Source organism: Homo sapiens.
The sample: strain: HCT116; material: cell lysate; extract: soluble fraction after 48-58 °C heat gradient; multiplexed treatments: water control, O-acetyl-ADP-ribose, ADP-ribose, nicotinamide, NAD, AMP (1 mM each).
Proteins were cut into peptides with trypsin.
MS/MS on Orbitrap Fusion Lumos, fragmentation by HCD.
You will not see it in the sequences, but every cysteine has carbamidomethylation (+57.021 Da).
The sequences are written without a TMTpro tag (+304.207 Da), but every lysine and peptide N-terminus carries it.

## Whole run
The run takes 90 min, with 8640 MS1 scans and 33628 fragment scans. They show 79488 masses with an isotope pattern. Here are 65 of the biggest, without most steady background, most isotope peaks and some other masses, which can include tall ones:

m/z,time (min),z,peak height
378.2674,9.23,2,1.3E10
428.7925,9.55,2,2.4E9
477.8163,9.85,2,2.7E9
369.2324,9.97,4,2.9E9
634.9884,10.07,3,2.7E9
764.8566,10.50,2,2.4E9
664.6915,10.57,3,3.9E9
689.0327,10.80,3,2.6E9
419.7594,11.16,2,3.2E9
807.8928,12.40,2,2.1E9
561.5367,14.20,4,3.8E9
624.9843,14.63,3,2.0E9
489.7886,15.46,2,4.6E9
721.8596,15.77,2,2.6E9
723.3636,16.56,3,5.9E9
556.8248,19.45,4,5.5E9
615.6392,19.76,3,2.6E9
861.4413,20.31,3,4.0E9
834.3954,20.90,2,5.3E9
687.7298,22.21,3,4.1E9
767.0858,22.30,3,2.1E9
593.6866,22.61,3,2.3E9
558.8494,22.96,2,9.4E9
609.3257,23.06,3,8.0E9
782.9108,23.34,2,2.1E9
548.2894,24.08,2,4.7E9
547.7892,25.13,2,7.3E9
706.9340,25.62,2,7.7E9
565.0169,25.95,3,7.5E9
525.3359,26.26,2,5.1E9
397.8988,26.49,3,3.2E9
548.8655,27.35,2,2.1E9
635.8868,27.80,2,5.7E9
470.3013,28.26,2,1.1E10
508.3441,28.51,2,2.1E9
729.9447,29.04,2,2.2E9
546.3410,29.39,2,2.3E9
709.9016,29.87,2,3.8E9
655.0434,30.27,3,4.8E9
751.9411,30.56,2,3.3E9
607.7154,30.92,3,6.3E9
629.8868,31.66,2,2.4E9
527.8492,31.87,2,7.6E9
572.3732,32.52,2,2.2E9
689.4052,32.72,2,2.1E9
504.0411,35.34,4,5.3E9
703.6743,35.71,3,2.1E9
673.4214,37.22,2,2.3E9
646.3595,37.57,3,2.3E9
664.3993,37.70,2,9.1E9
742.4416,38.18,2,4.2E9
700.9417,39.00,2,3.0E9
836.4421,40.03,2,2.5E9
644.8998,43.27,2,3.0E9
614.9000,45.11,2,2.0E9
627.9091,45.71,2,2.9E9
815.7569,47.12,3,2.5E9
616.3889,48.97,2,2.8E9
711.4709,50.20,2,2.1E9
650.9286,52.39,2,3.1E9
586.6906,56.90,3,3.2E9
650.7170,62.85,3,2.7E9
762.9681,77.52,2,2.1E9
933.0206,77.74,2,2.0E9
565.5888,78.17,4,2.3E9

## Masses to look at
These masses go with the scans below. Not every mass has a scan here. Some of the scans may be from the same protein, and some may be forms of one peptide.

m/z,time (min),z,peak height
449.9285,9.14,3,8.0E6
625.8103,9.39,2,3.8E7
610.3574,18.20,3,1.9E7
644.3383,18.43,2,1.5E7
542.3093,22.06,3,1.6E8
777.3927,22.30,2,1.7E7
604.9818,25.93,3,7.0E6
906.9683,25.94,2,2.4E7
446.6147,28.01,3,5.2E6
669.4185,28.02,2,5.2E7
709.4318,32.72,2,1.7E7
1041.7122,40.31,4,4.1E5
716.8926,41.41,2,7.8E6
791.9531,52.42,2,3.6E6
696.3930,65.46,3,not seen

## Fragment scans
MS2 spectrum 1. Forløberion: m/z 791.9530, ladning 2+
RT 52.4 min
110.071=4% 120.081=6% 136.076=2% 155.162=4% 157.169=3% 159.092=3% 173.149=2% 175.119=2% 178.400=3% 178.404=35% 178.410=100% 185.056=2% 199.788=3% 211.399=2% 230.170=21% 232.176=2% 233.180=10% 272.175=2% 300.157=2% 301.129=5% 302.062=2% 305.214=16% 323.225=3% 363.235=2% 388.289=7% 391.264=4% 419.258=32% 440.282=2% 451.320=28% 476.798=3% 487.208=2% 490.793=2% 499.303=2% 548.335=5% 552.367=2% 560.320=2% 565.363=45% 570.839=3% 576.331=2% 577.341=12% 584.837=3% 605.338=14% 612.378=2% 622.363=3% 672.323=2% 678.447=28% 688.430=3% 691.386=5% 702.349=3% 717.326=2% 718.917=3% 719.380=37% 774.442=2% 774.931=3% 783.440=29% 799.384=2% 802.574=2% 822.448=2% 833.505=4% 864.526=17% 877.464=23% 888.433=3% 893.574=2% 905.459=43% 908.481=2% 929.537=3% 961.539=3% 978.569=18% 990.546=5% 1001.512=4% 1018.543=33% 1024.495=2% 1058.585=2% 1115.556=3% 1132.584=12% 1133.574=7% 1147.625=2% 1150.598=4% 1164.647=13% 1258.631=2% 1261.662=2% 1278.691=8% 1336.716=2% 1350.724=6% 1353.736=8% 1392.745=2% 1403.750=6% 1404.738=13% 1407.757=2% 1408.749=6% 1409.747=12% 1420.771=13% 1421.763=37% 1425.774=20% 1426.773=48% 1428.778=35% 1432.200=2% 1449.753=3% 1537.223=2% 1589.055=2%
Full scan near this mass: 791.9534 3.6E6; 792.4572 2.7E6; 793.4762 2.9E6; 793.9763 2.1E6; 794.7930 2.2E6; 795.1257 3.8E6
Peaks accounted for:
451.320	y1 +K
565.363	y2 +N
678.447	y3 +I
864.526	y4 +W
978.569	y5 +N
1164.647	y6 +W
419.258	b1 +N
605.338	b2 +W
719.380	b3 +N
905.459	b4 +W
1018.543	b5 +I
1132.584	b6 +N
548.335	y2-NH3
961.539	y5-NH3
1147.625	y6-NH3
702.349	b3-NH3
888.433	b4-NH3
1001.512	b5-NH3
1115.556	b6-NH3
391.264	a1
577.341	a2
691.386	a3
877.464	a4
990.546	a5
783.440	parent-NH3++
301.129	internal WN
487.208	internal WNW
159.092	immonium W
305.214	cleaved tag
Sequence: NWNWINK
ID confidence: firm
Protein: Hypoxia-inducible factor 1-alpha inhibitor (HIF1AN, Q9NWT6)

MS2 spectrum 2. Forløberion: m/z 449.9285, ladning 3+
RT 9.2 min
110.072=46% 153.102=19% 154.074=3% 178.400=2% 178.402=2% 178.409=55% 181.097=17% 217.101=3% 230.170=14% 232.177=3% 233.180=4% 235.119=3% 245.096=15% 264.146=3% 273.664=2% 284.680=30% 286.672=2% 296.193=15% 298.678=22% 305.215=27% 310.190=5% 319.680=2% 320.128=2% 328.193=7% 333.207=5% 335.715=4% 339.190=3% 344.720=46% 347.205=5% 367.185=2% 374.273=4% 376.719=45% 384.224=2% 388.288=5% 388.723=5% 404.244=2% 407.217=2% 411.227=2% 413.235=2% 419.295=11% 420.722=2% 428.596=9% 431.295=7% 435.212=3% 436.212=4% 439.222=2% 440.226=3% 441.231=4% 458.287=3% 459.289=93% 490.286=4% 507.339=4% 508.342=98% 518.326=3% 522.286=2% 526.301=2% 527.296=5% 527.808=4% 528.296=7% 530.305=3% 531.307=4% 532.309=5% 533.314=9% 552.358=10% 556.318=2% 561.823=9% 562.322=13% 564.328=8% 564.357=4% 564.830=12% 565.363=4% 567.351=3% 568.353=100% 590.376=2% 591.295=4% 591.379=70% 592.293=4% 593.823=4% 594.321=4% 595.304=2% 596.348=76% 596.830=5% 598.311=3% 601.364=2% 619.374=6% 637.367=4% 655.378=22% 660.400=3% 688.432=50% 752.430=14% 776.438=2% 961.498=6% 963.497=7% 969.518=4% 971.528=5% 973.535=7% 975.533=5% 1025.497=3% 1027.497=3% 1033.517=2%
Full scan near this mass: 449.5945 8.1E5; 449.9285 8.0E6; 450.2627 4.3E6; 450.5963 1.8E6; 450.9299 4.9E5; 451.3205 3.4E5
Peaks accounted for:
508.342	y2 +GK
655.378	y3 +M[Oxidation]
328.193	y3++
752.430	y4 +P
376.719	y4++
459.289	b2 +PG
596.348	b3 +H
298.678	b3++
347.205	b4++ +P
420.722	b5++ +M[Oxidation]
591.379	y3-CH4SO
637.367	y3-H2O
296.193	y3-CH4SO++
319.680	y3-NH3++
688.432	y4-CH4SO
344.720	y4-CH4SO++
776.438	b5-CH4SO
440.226	b6-H2O++
374.273	a1
431.295	a2
568.353	a3
428.596	parent-CH4SO+++
217.101	internal PM[Oxidation]-CO
235.119	internal HP
245.096	internal PM[Oxidation]
110.072	immonium H
305.215	cleaved tag
Sequence: PGHPM[Oxidation]GK
ID confidence: good
Protein: Nardilysin (NRDC, O43847)

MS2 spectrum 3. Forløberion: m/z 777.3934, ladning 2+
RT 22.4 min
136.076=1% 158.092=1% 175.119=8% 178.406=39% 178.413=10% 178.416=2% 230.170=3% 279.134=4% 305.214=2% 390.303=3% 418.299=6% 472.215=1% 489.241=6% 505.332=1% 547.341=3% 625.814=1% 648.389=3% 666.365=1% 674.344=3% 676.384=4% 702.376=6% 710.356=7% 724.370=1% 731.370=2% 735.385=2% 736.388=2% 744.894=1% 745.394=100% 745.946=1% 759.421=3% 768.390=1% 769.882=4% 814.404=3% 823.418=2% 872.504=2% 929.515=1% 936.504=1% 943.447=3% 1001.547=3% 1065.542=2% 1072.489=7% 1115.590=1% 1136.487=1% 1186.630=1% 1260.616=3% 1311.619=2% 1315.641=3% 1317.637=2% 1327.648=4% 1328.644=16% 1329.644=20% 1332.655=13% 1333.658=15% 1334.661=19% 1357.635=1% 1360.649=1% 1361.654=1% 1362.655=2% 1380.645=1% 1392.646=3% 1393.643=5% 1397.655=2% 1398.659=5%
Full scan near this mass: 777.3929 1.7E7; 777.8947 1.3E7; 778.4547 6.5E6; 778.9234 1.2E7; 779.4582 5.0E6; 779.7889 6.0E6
Peaks accounted for:
175.119	y1 +R
489.241	y4 +NAE
731.370	y6 +LE
1136.487	y9 +EEM[Oxidation]
418.299	b1 +I
547.341	b2 +E
676.384	b3 +E
823.418	b4 +M[Oxidation]
936.504	b5 +L
1065.542	b6 +E
158.092	y1-NH3
472.215	y4-NH3
814.404	y7-CH4SO
943.447	y8-CH4SO
1072.489	y9-CH4SO
759.421	b4-CH4SO
872.504	b5-CH4SO
1001.547	b6-CH4SO
1115.590	b7-CH4SO
1186.630	b8-CH4SO
1361.654	b9-H2O
390.303	a1
648.389	a3
745.394	parent-CH4SO++
768.390	parent-H2O++
305.214	cleaved tag
Sequence: IEEM[Oxidation]LENAER
ID confidence: good
Protein: Double-strand break repair protein MRE11 (MRE11, P49959)

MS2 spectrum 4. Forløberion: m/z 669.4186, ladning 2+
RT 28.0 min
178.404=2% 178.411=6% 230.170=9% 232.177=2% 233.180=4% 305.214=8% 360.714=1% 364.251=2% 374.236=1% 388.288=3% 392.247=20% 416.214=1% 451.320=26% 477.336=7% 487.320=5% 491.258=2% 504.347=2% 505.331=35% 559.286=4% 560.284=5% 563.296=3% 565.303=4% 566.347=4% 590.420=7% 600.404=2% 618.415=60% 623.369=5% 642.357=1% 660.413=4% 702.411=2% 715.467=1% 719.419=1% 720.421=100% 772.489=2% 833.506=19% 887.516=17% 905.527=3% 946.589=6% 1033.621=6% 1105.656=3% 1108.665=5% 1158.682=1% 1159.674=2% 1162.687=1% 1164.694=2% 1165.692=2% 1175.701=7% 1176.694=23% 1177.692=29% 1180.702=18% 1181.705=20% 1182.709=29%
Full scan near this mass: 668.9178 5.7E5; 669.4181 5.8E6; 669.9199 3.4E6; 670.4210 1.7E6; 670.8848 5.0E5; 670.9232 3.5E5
Peaks accounted for:
451.320	y1 +K
566.347	y2 +D
623.369	y3 +G
720.421	y4 +P
360.714	y4++
833.506	y5 +L
946.589	y6 +I
392.247	b1 +S
505.331	b2 +I
618.415	b3 +L
715.467	b4 +P
772.489	b5 +G
887.516	b6 +D
702.411	y4-H2O
487.320	b2-H2O
600.404	b3-H2O
364.251	a1
477.336	a2
590.420	a3
660.413	parent-H2O++
305.214	cleaved tag
Sequence: SILPGDK
ID confidence: firm
Protein: Serine/threonine-protein kinase PAK 1 (PAK1, Q13153)

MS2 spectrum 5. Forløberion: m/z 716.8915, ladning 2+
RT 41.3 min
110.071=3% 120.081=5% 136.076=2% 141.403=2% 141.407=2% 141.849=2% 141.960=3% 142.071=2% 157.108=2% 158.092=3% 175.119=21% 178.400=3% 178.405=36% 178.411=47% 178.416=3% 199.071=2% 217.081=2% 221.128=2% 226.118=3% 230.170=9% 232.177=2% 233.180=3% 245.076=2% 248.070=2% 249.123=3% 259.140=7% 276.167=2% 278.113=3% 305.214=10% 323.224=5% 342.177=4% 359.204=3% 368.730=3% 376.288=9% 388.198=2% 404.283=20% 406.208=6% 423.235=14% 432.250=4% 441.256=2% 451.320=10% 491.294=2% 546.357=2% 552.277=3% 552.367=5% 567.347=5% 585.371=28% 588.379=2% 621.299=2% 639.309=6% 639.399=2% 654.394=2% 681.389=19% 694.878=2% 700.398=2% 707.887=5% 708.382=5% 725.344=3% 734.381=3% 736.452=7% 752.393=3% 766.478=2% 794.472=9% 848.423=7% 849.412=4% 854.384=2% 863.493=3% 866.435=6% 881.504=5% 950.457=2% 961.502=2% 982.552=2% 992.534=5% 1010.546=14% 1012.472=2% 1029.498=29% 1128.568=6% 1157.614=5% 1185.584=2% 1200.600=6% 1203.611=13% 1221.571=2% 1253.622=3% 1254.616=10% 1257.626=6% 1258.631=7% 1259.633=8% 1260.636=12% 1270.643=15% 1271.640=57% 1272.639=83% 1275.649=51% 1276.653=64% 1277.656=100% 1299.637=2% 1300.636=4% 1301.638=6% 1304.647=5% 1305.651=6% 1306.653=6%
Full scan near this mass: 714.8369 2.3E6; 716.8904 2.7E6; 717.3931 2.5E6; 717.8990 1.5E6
Peaks accounted for:
175.119	y1 +R
276.167	y2 +T
423.235	y3 +F
552.277	y4 +E
639.309	y5 +S
752.393	y6 +I
866.435	y7 +N
1029.498	y8 +Y
404.283	b1 +V
567.347	b2 +Y
681.389	b3 +N
794.472	b4 +I
881.504	b5 +S
1010.546	b6 +E
1157.614	b7 +F
157.108	y1-H2O
158.092	y1-NH3
259.140	y2-NH3
406.208	y3-NH3
621.299	y5-H2O
734.381	y6-H2O
848.423	y7-H2O
849.412	y7-NH3
1012.472	y8-NH3
863.493	b5-H2O
992.534	b6-H2O
376.288	a1
766.478	a4
982.552	a6
707.887	parent-H2O++
708.382	parent-NH3++
120.081	immonium F
136.076	immonium Y
305.214	cleaved tag
Sequence: VYNISEFTR
ID confidence: firm
Protein: Acyl-CoA (8-3)-desaturase (FADS1, O60427)

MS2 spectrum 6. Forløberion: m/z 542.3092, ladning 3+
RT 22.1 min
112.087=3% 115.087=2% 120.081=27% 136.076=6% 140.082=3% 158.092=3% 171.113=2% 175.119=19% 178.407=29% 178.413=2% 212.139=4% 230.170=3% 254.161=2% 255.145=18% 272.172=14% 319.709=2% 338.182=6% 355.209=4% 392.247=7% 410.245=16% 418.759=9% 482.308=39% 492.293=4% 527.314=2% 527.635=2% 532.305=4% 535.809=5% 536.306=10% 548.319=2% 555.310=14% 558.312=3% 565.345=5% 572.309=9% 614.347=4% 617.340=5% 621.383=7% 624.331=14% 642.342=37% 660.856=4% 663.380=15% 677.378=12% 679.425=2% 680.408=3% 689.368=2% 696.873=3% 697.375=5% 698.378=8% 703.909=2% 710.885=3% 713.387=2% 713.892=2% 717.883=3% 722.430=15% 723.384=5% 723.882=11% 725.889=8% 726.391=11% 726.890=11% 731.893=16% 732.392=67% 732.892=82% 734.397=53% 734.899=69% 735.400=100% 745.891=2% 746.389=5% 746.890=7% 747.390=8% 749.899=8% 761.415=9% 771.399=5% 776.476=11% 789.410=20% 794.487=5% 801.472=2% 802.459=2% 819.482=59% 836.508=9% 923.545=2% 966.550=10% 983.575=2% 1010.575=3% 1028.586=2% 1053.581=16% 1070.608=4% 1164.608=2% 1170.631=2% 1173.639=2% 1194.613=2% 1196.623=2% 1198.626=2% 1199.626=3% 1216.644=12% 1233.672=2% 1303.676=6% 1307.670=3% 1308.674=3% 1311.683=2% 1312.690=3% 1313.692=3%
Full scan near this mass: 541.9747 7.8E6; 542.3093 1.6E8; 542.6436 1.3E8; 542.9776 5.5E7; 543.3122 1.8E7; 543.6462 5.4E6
Peaks accounted for:
175.119	y1 +R
272.172	y2 +P
482.308	y4 +PI
319.709	y5++ +R
836.508	y7 +PT
418.759	y7++
983.575	y8 +F
492.293	y8++
1070.608	y9 +S
535.809	y9++
1233.672	y10 +Y
617.340	y10++
392.247	b1 +S
555.310	b2 +Y
642.342	b3 +S
789.410	b4 +F
572.309	b7++ +PTR
677.378	b9++ +PI
158.092	y1-NH3
254.161	y2-H2O
255.145	y2-NH3
621.383	y5-NH3
722.430	y6-NH3
819.482	y7-NH3
410.245	y7-NH3++
966.550	y8-NH3
1053.581	y9-NH3
1216.644	y10-NH3
624.331	b3-H2O
771.399	b4-H2O
527.314	a2
614.347	a3
761.415	a4
536.306	parent-H2O+++
355.209	internal PTR
565.345	internal PTRPI
112.087	immonium R-NH3
120.081	immonium F
136.076	immonium Y
Sequence: SYSFPTRPIPR
ID confidence: firm
Protein: Hypoxia-inducible factor 1-alpha inhibitor (HIF1AN, Q9NWT6)

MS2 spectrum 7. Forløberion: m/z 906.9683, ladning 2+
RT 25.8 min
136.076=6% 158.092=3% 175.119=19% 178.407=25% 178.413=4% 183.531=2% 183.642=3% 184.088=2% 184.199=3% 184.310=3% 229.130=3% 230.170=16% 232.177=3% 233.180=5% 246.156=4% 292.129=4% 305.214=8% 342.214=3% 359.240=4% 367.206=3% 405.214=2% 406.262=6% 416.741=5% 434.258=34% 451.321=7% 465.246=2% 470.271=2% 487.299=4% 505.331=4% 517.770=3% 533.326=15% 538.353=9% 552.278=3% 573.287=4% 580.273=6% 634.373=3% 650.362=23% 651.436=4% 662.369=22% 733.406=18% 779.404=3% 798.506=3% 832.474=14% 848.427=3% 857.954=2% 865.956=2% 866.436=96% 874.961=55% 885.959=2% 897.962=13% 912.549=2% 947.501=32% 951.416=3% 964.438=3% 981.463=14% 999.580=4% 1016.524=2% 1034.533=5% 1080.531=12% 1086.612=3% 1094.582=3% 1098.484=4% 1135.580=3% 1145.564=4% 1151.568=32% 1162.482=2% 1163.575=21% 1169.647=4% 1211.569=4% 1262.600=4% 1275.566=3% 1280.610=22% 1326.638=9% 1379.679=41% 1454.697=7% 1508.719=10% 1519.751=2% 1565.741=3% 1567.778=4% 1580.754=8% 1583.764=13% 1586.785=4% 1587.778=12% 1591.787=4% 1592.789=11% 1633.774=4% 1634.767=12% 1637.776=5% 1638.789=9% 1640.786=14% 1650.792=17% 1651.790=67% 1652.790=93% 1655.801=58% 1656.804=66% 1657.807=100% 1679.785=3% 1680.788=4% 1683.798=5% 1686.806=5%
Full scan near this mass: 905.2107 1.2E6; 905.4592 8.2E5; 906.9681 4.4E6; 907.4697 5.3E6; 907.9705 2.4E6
Peaks accounted for:
175.119	y1 +R
246.156	y2 +A
359.240	y3 +L
487.299	y4 +Q
650.362	y5 +Y
779.404	y6 +E
866.436	y7 +S
981.463	y8 +D
1080.531	y9 +V
1151.568	y10 +A
1280.610	y11 +E
1379.679	y12 +V
434.258	b1 +E
533.326	b2 +V
662.369	b3 +E
733.406	b4 +A
832.474	b5 +V
947.501	b6 +D
1034.533	b7 +S
1163.575	b8 +E
1326.638	b9 +Y
1454.697	b10 +Q
1567.778	b11 +L
158.092	y1-NH3
229.130	y2-NH3
342.214	y3-NH3
470.271	y4-NH3
848.427	y7-H2O
964.438	y8-NH3
1262.600	y11-H2O
1016.524	b7-H2O
1145.564	b8-H2O
406.262	a1
505.331	a2
634.373	a3
1135.580	a8
897.962	parent-H2O++
292.129	internal YQ
405.214	internal YQL
136.076	immonium Y
305.214	cleaved tag
Sequence: EVEAVDSEYQLAR
ID confidence: firm
Protein: Nardilysin (NRDC, O43847)

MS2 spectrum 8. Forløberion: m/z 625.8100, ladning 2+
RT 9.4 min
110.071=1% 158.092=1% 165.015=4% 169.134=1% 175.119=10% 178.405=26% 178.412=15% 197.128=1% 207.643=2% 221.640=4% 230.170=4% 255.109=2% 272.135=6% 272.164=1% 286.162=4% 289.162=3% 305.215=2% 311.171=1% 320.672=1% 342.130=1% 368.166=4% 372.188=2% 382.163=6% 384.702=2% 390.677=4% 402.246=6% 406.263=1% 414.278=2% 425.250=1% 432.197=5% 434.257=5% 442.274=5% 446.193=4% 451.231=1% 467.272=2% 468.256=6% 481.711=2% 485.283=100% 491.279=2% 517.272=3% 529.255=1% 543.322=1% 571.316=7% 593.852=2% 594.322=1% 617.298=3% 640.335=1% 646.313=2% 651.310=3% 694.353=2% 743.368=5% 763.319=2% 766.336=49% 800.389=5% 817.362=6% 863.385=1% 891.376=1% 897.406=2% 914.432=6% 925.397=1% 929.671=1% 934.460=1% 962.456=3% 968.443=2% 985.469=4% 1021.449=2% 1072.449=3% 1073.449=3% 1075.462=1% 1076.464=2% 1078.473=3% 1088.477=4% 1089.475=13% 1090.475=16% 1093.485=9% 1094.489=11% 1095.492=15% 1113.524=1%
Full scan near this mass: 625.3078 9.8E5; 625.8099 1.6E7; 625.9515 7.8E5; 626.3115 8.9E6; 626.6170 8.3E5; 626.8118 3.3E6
Peaks accounted for:
175.119	y1 +R
289.162	y2 +N
485.283	y4 +PV
817.362	y7 +GCD
434.257	b1 +E
491.279	b2 +G
651.310	b3 +C
766.336	b4 +D
863.385	b5 +P
962.456	b6 +V
158.092	y1-NH3
272.135	y2-NH3
467.272	y4-H2O
468.256	y4-NH3
406.263	a1
934.460	a6
617.298	parent-NH3++
169.134	internal PV-CO
197.128	internal PV
311.171	internal PVN
305.215	cleaved tag
Sequence: EGCDPVNR
ID confidence: firm
Protein: Prolyl endopeptidase (PREP, P48147)

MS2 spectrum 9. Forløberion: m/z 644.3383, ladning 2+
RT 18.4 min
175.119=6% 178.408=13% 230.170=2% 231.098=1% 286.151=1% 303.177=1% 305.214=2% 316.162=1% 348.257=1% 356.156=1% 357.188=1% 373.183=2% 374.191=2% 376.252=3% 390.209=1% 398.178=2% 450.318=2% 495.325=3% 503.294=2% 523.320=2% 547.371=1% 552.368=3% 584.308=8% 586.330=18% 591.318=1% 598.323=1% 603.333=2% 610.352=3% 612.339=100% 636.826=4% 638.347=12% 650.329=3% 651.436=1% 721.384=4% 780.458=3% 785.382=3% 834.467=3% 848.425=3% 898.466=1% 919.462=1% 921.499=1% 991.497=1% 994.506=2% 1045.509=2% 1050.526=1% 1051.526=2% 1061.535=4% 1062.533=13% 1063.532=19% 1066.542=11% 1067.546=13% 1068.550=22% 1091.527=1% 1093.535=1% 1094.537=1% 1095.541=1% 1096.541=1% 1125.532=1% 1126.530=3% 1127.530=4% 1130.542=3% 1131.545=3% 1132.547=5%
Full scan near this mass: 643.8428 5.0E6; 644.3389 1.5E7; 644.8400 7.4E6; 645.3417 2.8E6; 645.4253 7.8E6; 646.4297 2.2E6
Peaks accounted for:
175.119	y1 +R
303.177	y2 +Q
390.209	y3 +S
503.294	y4 +I
650.329	y5 +M[Oxidation]
376.252	b1 +A
523.320	b2 +F
638.347	b3 +D
785.382	b4 +M[Oxidation]
898.466	b5 +I
286.151	y2-NH3
373.183	y3-NH3
586.330	y5-CH4SO
848.425	y7-CH4SO
721.384	b4-CH4SO
834.467	b5-CH4SO
921.499	b6-CH4SO
1095.541	b7-H2O
348.257	a1
495.325	a2
610.352	a3
612.339	parent-CH4SO++
305.214	cleaved tag
1096.541	b7-H2O 13C
Sequence: AFDM[Oxidation]ISQR
ID confidence: good
Protein: PDZ domain-containing protein GIPC1 (GIPC1, O14908)

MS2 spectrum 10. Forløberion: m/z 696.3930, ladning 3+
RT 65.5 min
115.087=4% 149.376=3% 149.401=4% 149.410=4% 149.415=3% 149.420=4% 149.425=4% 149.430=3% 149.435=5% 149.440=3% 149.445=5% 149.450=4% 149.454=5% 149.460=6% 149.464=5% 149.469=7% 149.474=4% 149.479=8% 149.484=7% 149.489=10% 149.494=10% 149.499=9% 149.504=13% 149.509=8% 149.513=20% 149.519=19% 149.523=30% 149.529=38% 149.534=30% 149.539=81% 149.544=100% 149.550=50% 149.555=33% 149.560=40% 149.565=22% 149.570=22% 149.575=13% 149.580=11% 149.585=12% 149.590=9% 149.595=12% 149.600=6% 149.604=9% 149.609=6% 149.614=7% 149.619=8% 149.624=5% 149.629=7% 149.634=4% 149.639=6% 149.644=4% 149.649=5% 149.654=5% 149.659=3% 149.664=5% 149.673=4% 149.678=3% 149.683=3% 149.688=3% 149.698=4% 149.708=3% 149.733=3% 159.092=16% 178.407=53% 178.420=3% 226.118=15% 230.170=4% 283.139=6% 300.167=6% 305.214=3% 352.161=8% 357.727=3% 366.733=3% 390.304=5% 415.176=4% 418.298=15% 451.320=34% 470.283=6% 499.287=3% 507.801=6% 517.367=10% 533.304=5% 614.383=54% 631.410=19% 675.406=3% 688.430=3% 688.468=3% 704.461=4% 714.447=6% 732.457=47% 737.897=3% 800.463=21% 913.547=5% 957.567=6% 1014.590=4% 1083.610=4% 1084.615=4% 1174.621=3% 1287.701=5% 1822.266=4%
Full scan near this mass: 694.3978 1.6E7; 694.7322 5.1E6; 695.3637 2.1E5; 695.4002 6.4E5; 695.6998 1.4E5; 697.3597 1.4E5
Peaks accounted for:
451.320	y1 +K
614.383	y2 +Y
800.463	y3 +W
913.547	y4 +L
418.298	b1 +I
517.367	b2 +V
631.410	b3 +N
732.457	b4 +T
957.567	b6 +PQ
1014.590	b7 +G
1174.621	b8 +C
1287.701	b9 +L
714.447	b4-H2O
390.304	a1
704.461	a4
283.139	internal PQG
159.092	immonium W
305.214	cleaved tag
Sequence: IVNTPQGCLWYK
ID confidence: firm
Protein: Nardilysin (NRDC, O43847)

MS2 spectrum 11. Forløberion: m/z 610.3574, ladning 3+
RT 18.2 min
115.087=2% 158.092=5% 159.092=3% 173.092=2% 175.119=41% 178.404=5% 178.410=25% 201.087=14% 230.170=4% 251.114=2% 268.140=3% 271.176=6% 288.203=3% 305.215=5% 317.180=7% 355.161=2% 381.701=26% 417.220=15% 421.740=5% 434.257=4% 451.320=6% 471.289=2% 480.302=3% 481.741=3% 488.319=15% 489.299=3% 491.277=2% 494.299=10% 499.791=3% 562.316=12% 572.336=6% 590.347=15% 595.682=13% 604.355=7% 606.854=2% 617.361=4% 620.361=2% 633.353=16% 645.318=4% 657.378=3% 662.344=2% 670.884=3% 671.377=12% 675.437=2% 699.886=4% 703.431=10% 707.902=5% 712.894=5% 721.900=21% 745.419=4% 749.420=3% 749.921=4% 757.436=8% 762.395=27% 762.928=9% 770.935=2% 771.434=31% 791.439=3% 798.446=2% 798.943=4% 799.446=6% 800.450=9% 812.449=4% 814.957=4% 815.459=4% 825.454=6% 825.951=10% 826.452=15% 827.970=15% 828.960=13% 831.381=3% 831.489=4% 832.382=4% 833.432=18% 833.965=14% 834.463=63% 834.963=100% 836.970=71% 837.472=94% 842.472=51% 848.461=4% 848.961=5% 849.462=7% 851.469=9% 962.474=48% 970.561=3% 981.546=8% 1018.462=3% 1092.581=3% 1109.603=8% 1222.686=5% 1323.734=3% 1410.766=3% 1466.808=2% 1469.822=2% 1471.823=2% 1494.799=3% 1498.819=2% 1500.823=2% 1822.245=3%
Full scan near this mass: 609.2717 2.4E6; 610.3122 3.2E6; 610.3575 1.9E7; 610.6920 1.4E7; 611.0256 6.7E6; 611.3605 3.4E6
Peaks accounted for:
175.119	y1 +R
288.203	y2 +I
488.319	y4 +TV
617.361	y5 +E
745.419	y6 +Q
842.472	y7 +P
421.740	y7++
499.791	y8++ +R
620.361	y10++ +LQ
670.884	y11++ +T
489.299	b2 +PS
590.347	b3 +T
703.431	b4 +L
831.489	b5 +Q
494.299	b6++ +R
606.854	b8++ +PQ
671.377	b9++ +E
721.900	b10++ +T
771.434	b11++ +V
827.970	b12++ +I
158.092	y1-NH3
271.176	y2-NH3
825.454	y7-NH3
981.546	y8-NH3
491.277	y8-NH3++
1109.603	y9-NH3
1222.686	y10-NH3
1410.766	y12-NH3
471.289	b2-H2O
572.336	b3-H2O
970.561	b6-NH3
1323.734	b9-H2O
712.894	b10-H2O++
762.928	b11-NH3++
675.437	a4
604.355	parent-H2O+++
355.161	internal PQE
305.215	cleaved tag
Sequence: PSTLQRPQETVIR
ID confidence: firm
Protein: Afadin (AFDN, P55196)

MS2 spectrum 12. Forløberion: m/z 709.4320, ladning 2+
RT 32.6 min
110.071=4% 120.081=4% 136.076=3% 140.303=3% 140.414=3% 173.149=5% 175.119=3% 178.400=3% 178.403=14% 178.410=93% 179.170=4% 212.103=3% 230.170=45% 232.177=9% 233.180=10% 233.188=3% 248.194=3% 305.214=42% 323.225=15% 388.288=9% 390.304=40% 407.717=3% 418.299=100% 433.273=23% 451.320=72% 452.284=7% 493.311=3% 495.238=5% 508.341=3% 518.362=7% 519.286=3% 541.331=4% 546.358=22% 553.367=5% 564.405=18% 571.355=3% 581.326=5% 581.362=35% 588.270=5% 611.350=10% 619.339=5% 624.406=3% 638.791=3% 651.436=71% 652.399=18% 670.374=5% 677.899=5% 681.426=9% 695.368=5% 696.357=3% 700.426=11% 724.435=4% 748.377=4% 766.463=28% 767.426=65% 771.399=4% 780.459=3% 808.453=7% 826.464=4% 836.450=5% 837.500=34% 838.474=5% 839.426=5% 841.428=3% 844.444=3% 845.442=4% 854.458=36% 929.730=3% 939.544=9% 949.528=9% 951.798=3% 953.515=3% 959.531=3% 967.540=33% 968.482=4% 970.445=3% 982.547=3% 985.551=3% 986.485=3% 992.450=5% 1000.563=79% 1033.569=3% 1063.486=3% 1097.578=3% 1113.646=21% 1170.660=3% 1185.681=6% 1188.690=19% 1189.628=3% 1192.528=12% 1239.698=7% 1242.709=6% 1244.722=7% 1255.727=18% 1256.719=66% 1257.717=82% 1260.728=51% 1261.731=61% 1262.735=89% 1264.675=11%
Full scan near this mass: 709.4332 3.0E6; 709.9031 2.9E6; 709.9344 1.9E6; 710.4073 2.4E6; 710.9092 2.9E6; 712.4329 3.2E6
Peaks accounted for:
451.320	y1 +K
564.405	y2 +L
651.436	y3 +S
766.463	y4 +D
837.500	y5 +A
1000.563	y6 +Y
418.299	b1 +I
581.362	b2 +Y
652.399	b3 +A
767.426	b4 +D
854.458	b5 +S
967.540	b6 +L
982.547	y6-H2O
836.450	b5-H2O
949.528	b6-H2O
390.304	a1
553.367	a2
624.406	a3
826.464	a5
939.544	a6
700.426	parent-H2O++
136.076	immonium Y
305.214	cleaved tag
Sequence: IYADSLK
ID confidence: firm
Protein: Afadin (AFDN, P55196)

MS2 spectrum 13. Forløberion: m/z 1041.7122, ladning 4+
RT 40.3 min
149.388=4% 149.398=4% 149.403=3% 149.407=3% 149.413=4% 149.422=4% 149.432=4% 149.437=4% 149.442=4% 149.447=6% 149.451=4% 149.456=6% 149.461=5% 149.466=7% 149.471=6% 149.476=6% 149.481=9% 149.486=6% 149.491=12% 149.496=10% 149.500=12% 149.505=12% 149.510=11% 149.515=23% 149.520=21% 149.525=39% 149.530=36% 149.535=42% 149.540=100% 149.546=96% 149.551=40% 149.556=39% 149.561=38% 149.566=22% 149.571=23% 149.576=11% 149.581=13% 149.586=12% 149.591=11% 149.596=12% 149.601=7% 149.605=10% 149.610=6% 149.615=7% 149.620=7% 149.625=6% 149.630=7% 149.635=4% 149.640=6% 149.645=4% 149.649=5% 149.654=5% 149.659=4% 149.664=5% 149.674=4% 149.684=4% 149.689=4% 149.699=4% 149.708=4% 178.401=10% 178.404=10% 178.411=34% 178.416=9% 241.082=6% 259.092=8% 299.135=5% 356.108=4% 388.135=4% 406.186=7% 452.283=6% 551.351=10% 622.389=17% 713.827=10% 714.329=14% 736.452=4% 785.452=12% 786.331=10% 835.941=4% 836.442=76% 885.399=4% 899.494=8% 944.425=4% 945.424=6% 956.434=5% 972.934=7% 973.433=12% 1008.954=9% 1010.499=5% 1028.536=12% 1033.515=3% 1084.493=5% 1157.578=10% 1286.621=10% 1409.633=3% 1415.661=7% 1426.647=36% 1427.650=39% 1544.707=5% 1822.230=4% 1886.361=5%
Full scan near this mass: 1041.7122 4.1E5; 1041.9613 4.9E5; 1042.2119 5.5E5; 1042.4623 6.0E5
Peaks accounted for:
406.186	y3 +ACR
786.331	y7
885.399	y8 +V
956.434	y9 +A
1084.493	y11 +GA
1426.647	y15
713.827	y15++
944.425	y19++
972.934	y20++ +G
452.283	b1 +F
551.351	b2 +V
622.389	b3 +A
785.452	b4 +Y
899.494	b5 +N
1028.536	b6 +E
1157.578	b7 +E
1286.621	b8 +E
1415.661	b9 +E
1544.707	b10 +E
1409.633	y15-NH3
714.329	y15++ 13C
973.433	y20++ 13C
1427.650	y15 13C
Sequence: FVAYNEEEEEEDCSLAGPNSYPGSTGAAVGAHDACR
ID confidence: good
Protein: Afadin (AFDN, P55196)

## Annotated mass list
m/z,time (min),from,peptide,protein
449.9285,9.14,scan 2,PGHPM[Oxidation]GK,NRDC
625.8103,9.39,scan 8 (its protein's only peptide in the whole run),EGCDPVNR,PREP (rests on one peptide)
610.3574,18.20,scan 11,PSTLQRPQETVIR,AFDN
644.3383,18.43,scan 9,AFDM[Oxidation]ISQR,GIPC1
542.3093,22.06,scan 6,SYSFPTRPIPR,HIF1AN
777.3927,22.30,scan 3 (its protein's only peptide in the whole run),IEEM[Oxidation]LENAER,MRE11 (rests on one peptide)
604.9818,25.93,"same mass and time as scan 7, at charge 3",EVEAVDSEYQLAR,NRDC
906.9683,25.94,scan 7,EVEAVDSEYQLAR,NRDC
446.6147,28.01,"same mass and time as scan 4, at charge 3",SILPGDK,PAK1
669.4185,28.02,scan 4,SILPGDK,PAK1
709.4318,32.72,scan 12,IYADSLK,AFDN
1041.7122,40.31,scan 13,FVAYNEEEEEEDCSLAGPNSYPGSTGAAVGAHDACR,AFDN
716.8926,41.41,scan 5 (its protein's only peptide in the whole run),VYNISEFTR,FADS1 (rests on one peptide)
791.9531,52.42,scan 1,NWNWINK,HIF1AN
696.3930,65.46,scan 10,IVNTPQGCLWYK,NRDC

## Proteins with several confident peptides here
- Scans 1 and 6: 2 peptides of Hypoxia-inducible factor 1-alpha inhibitor (HIF1AN, Q9NWT6). These scans cover residues 34-44 and 166-172 of its 349 residues.
- Scans 2, 7 and 10: 3 peptides of Nardilysin (NRDC, O43847). These scans cover residues 307-319, 336-342 and 683-694 of its 1151 residues.
- Scans 11, 12 and 13: 3 peptides of Afadin (AFDN, P55196). These scans cover residues 252-258, 1467-1479 and 1730-1765 of its 1824 residues.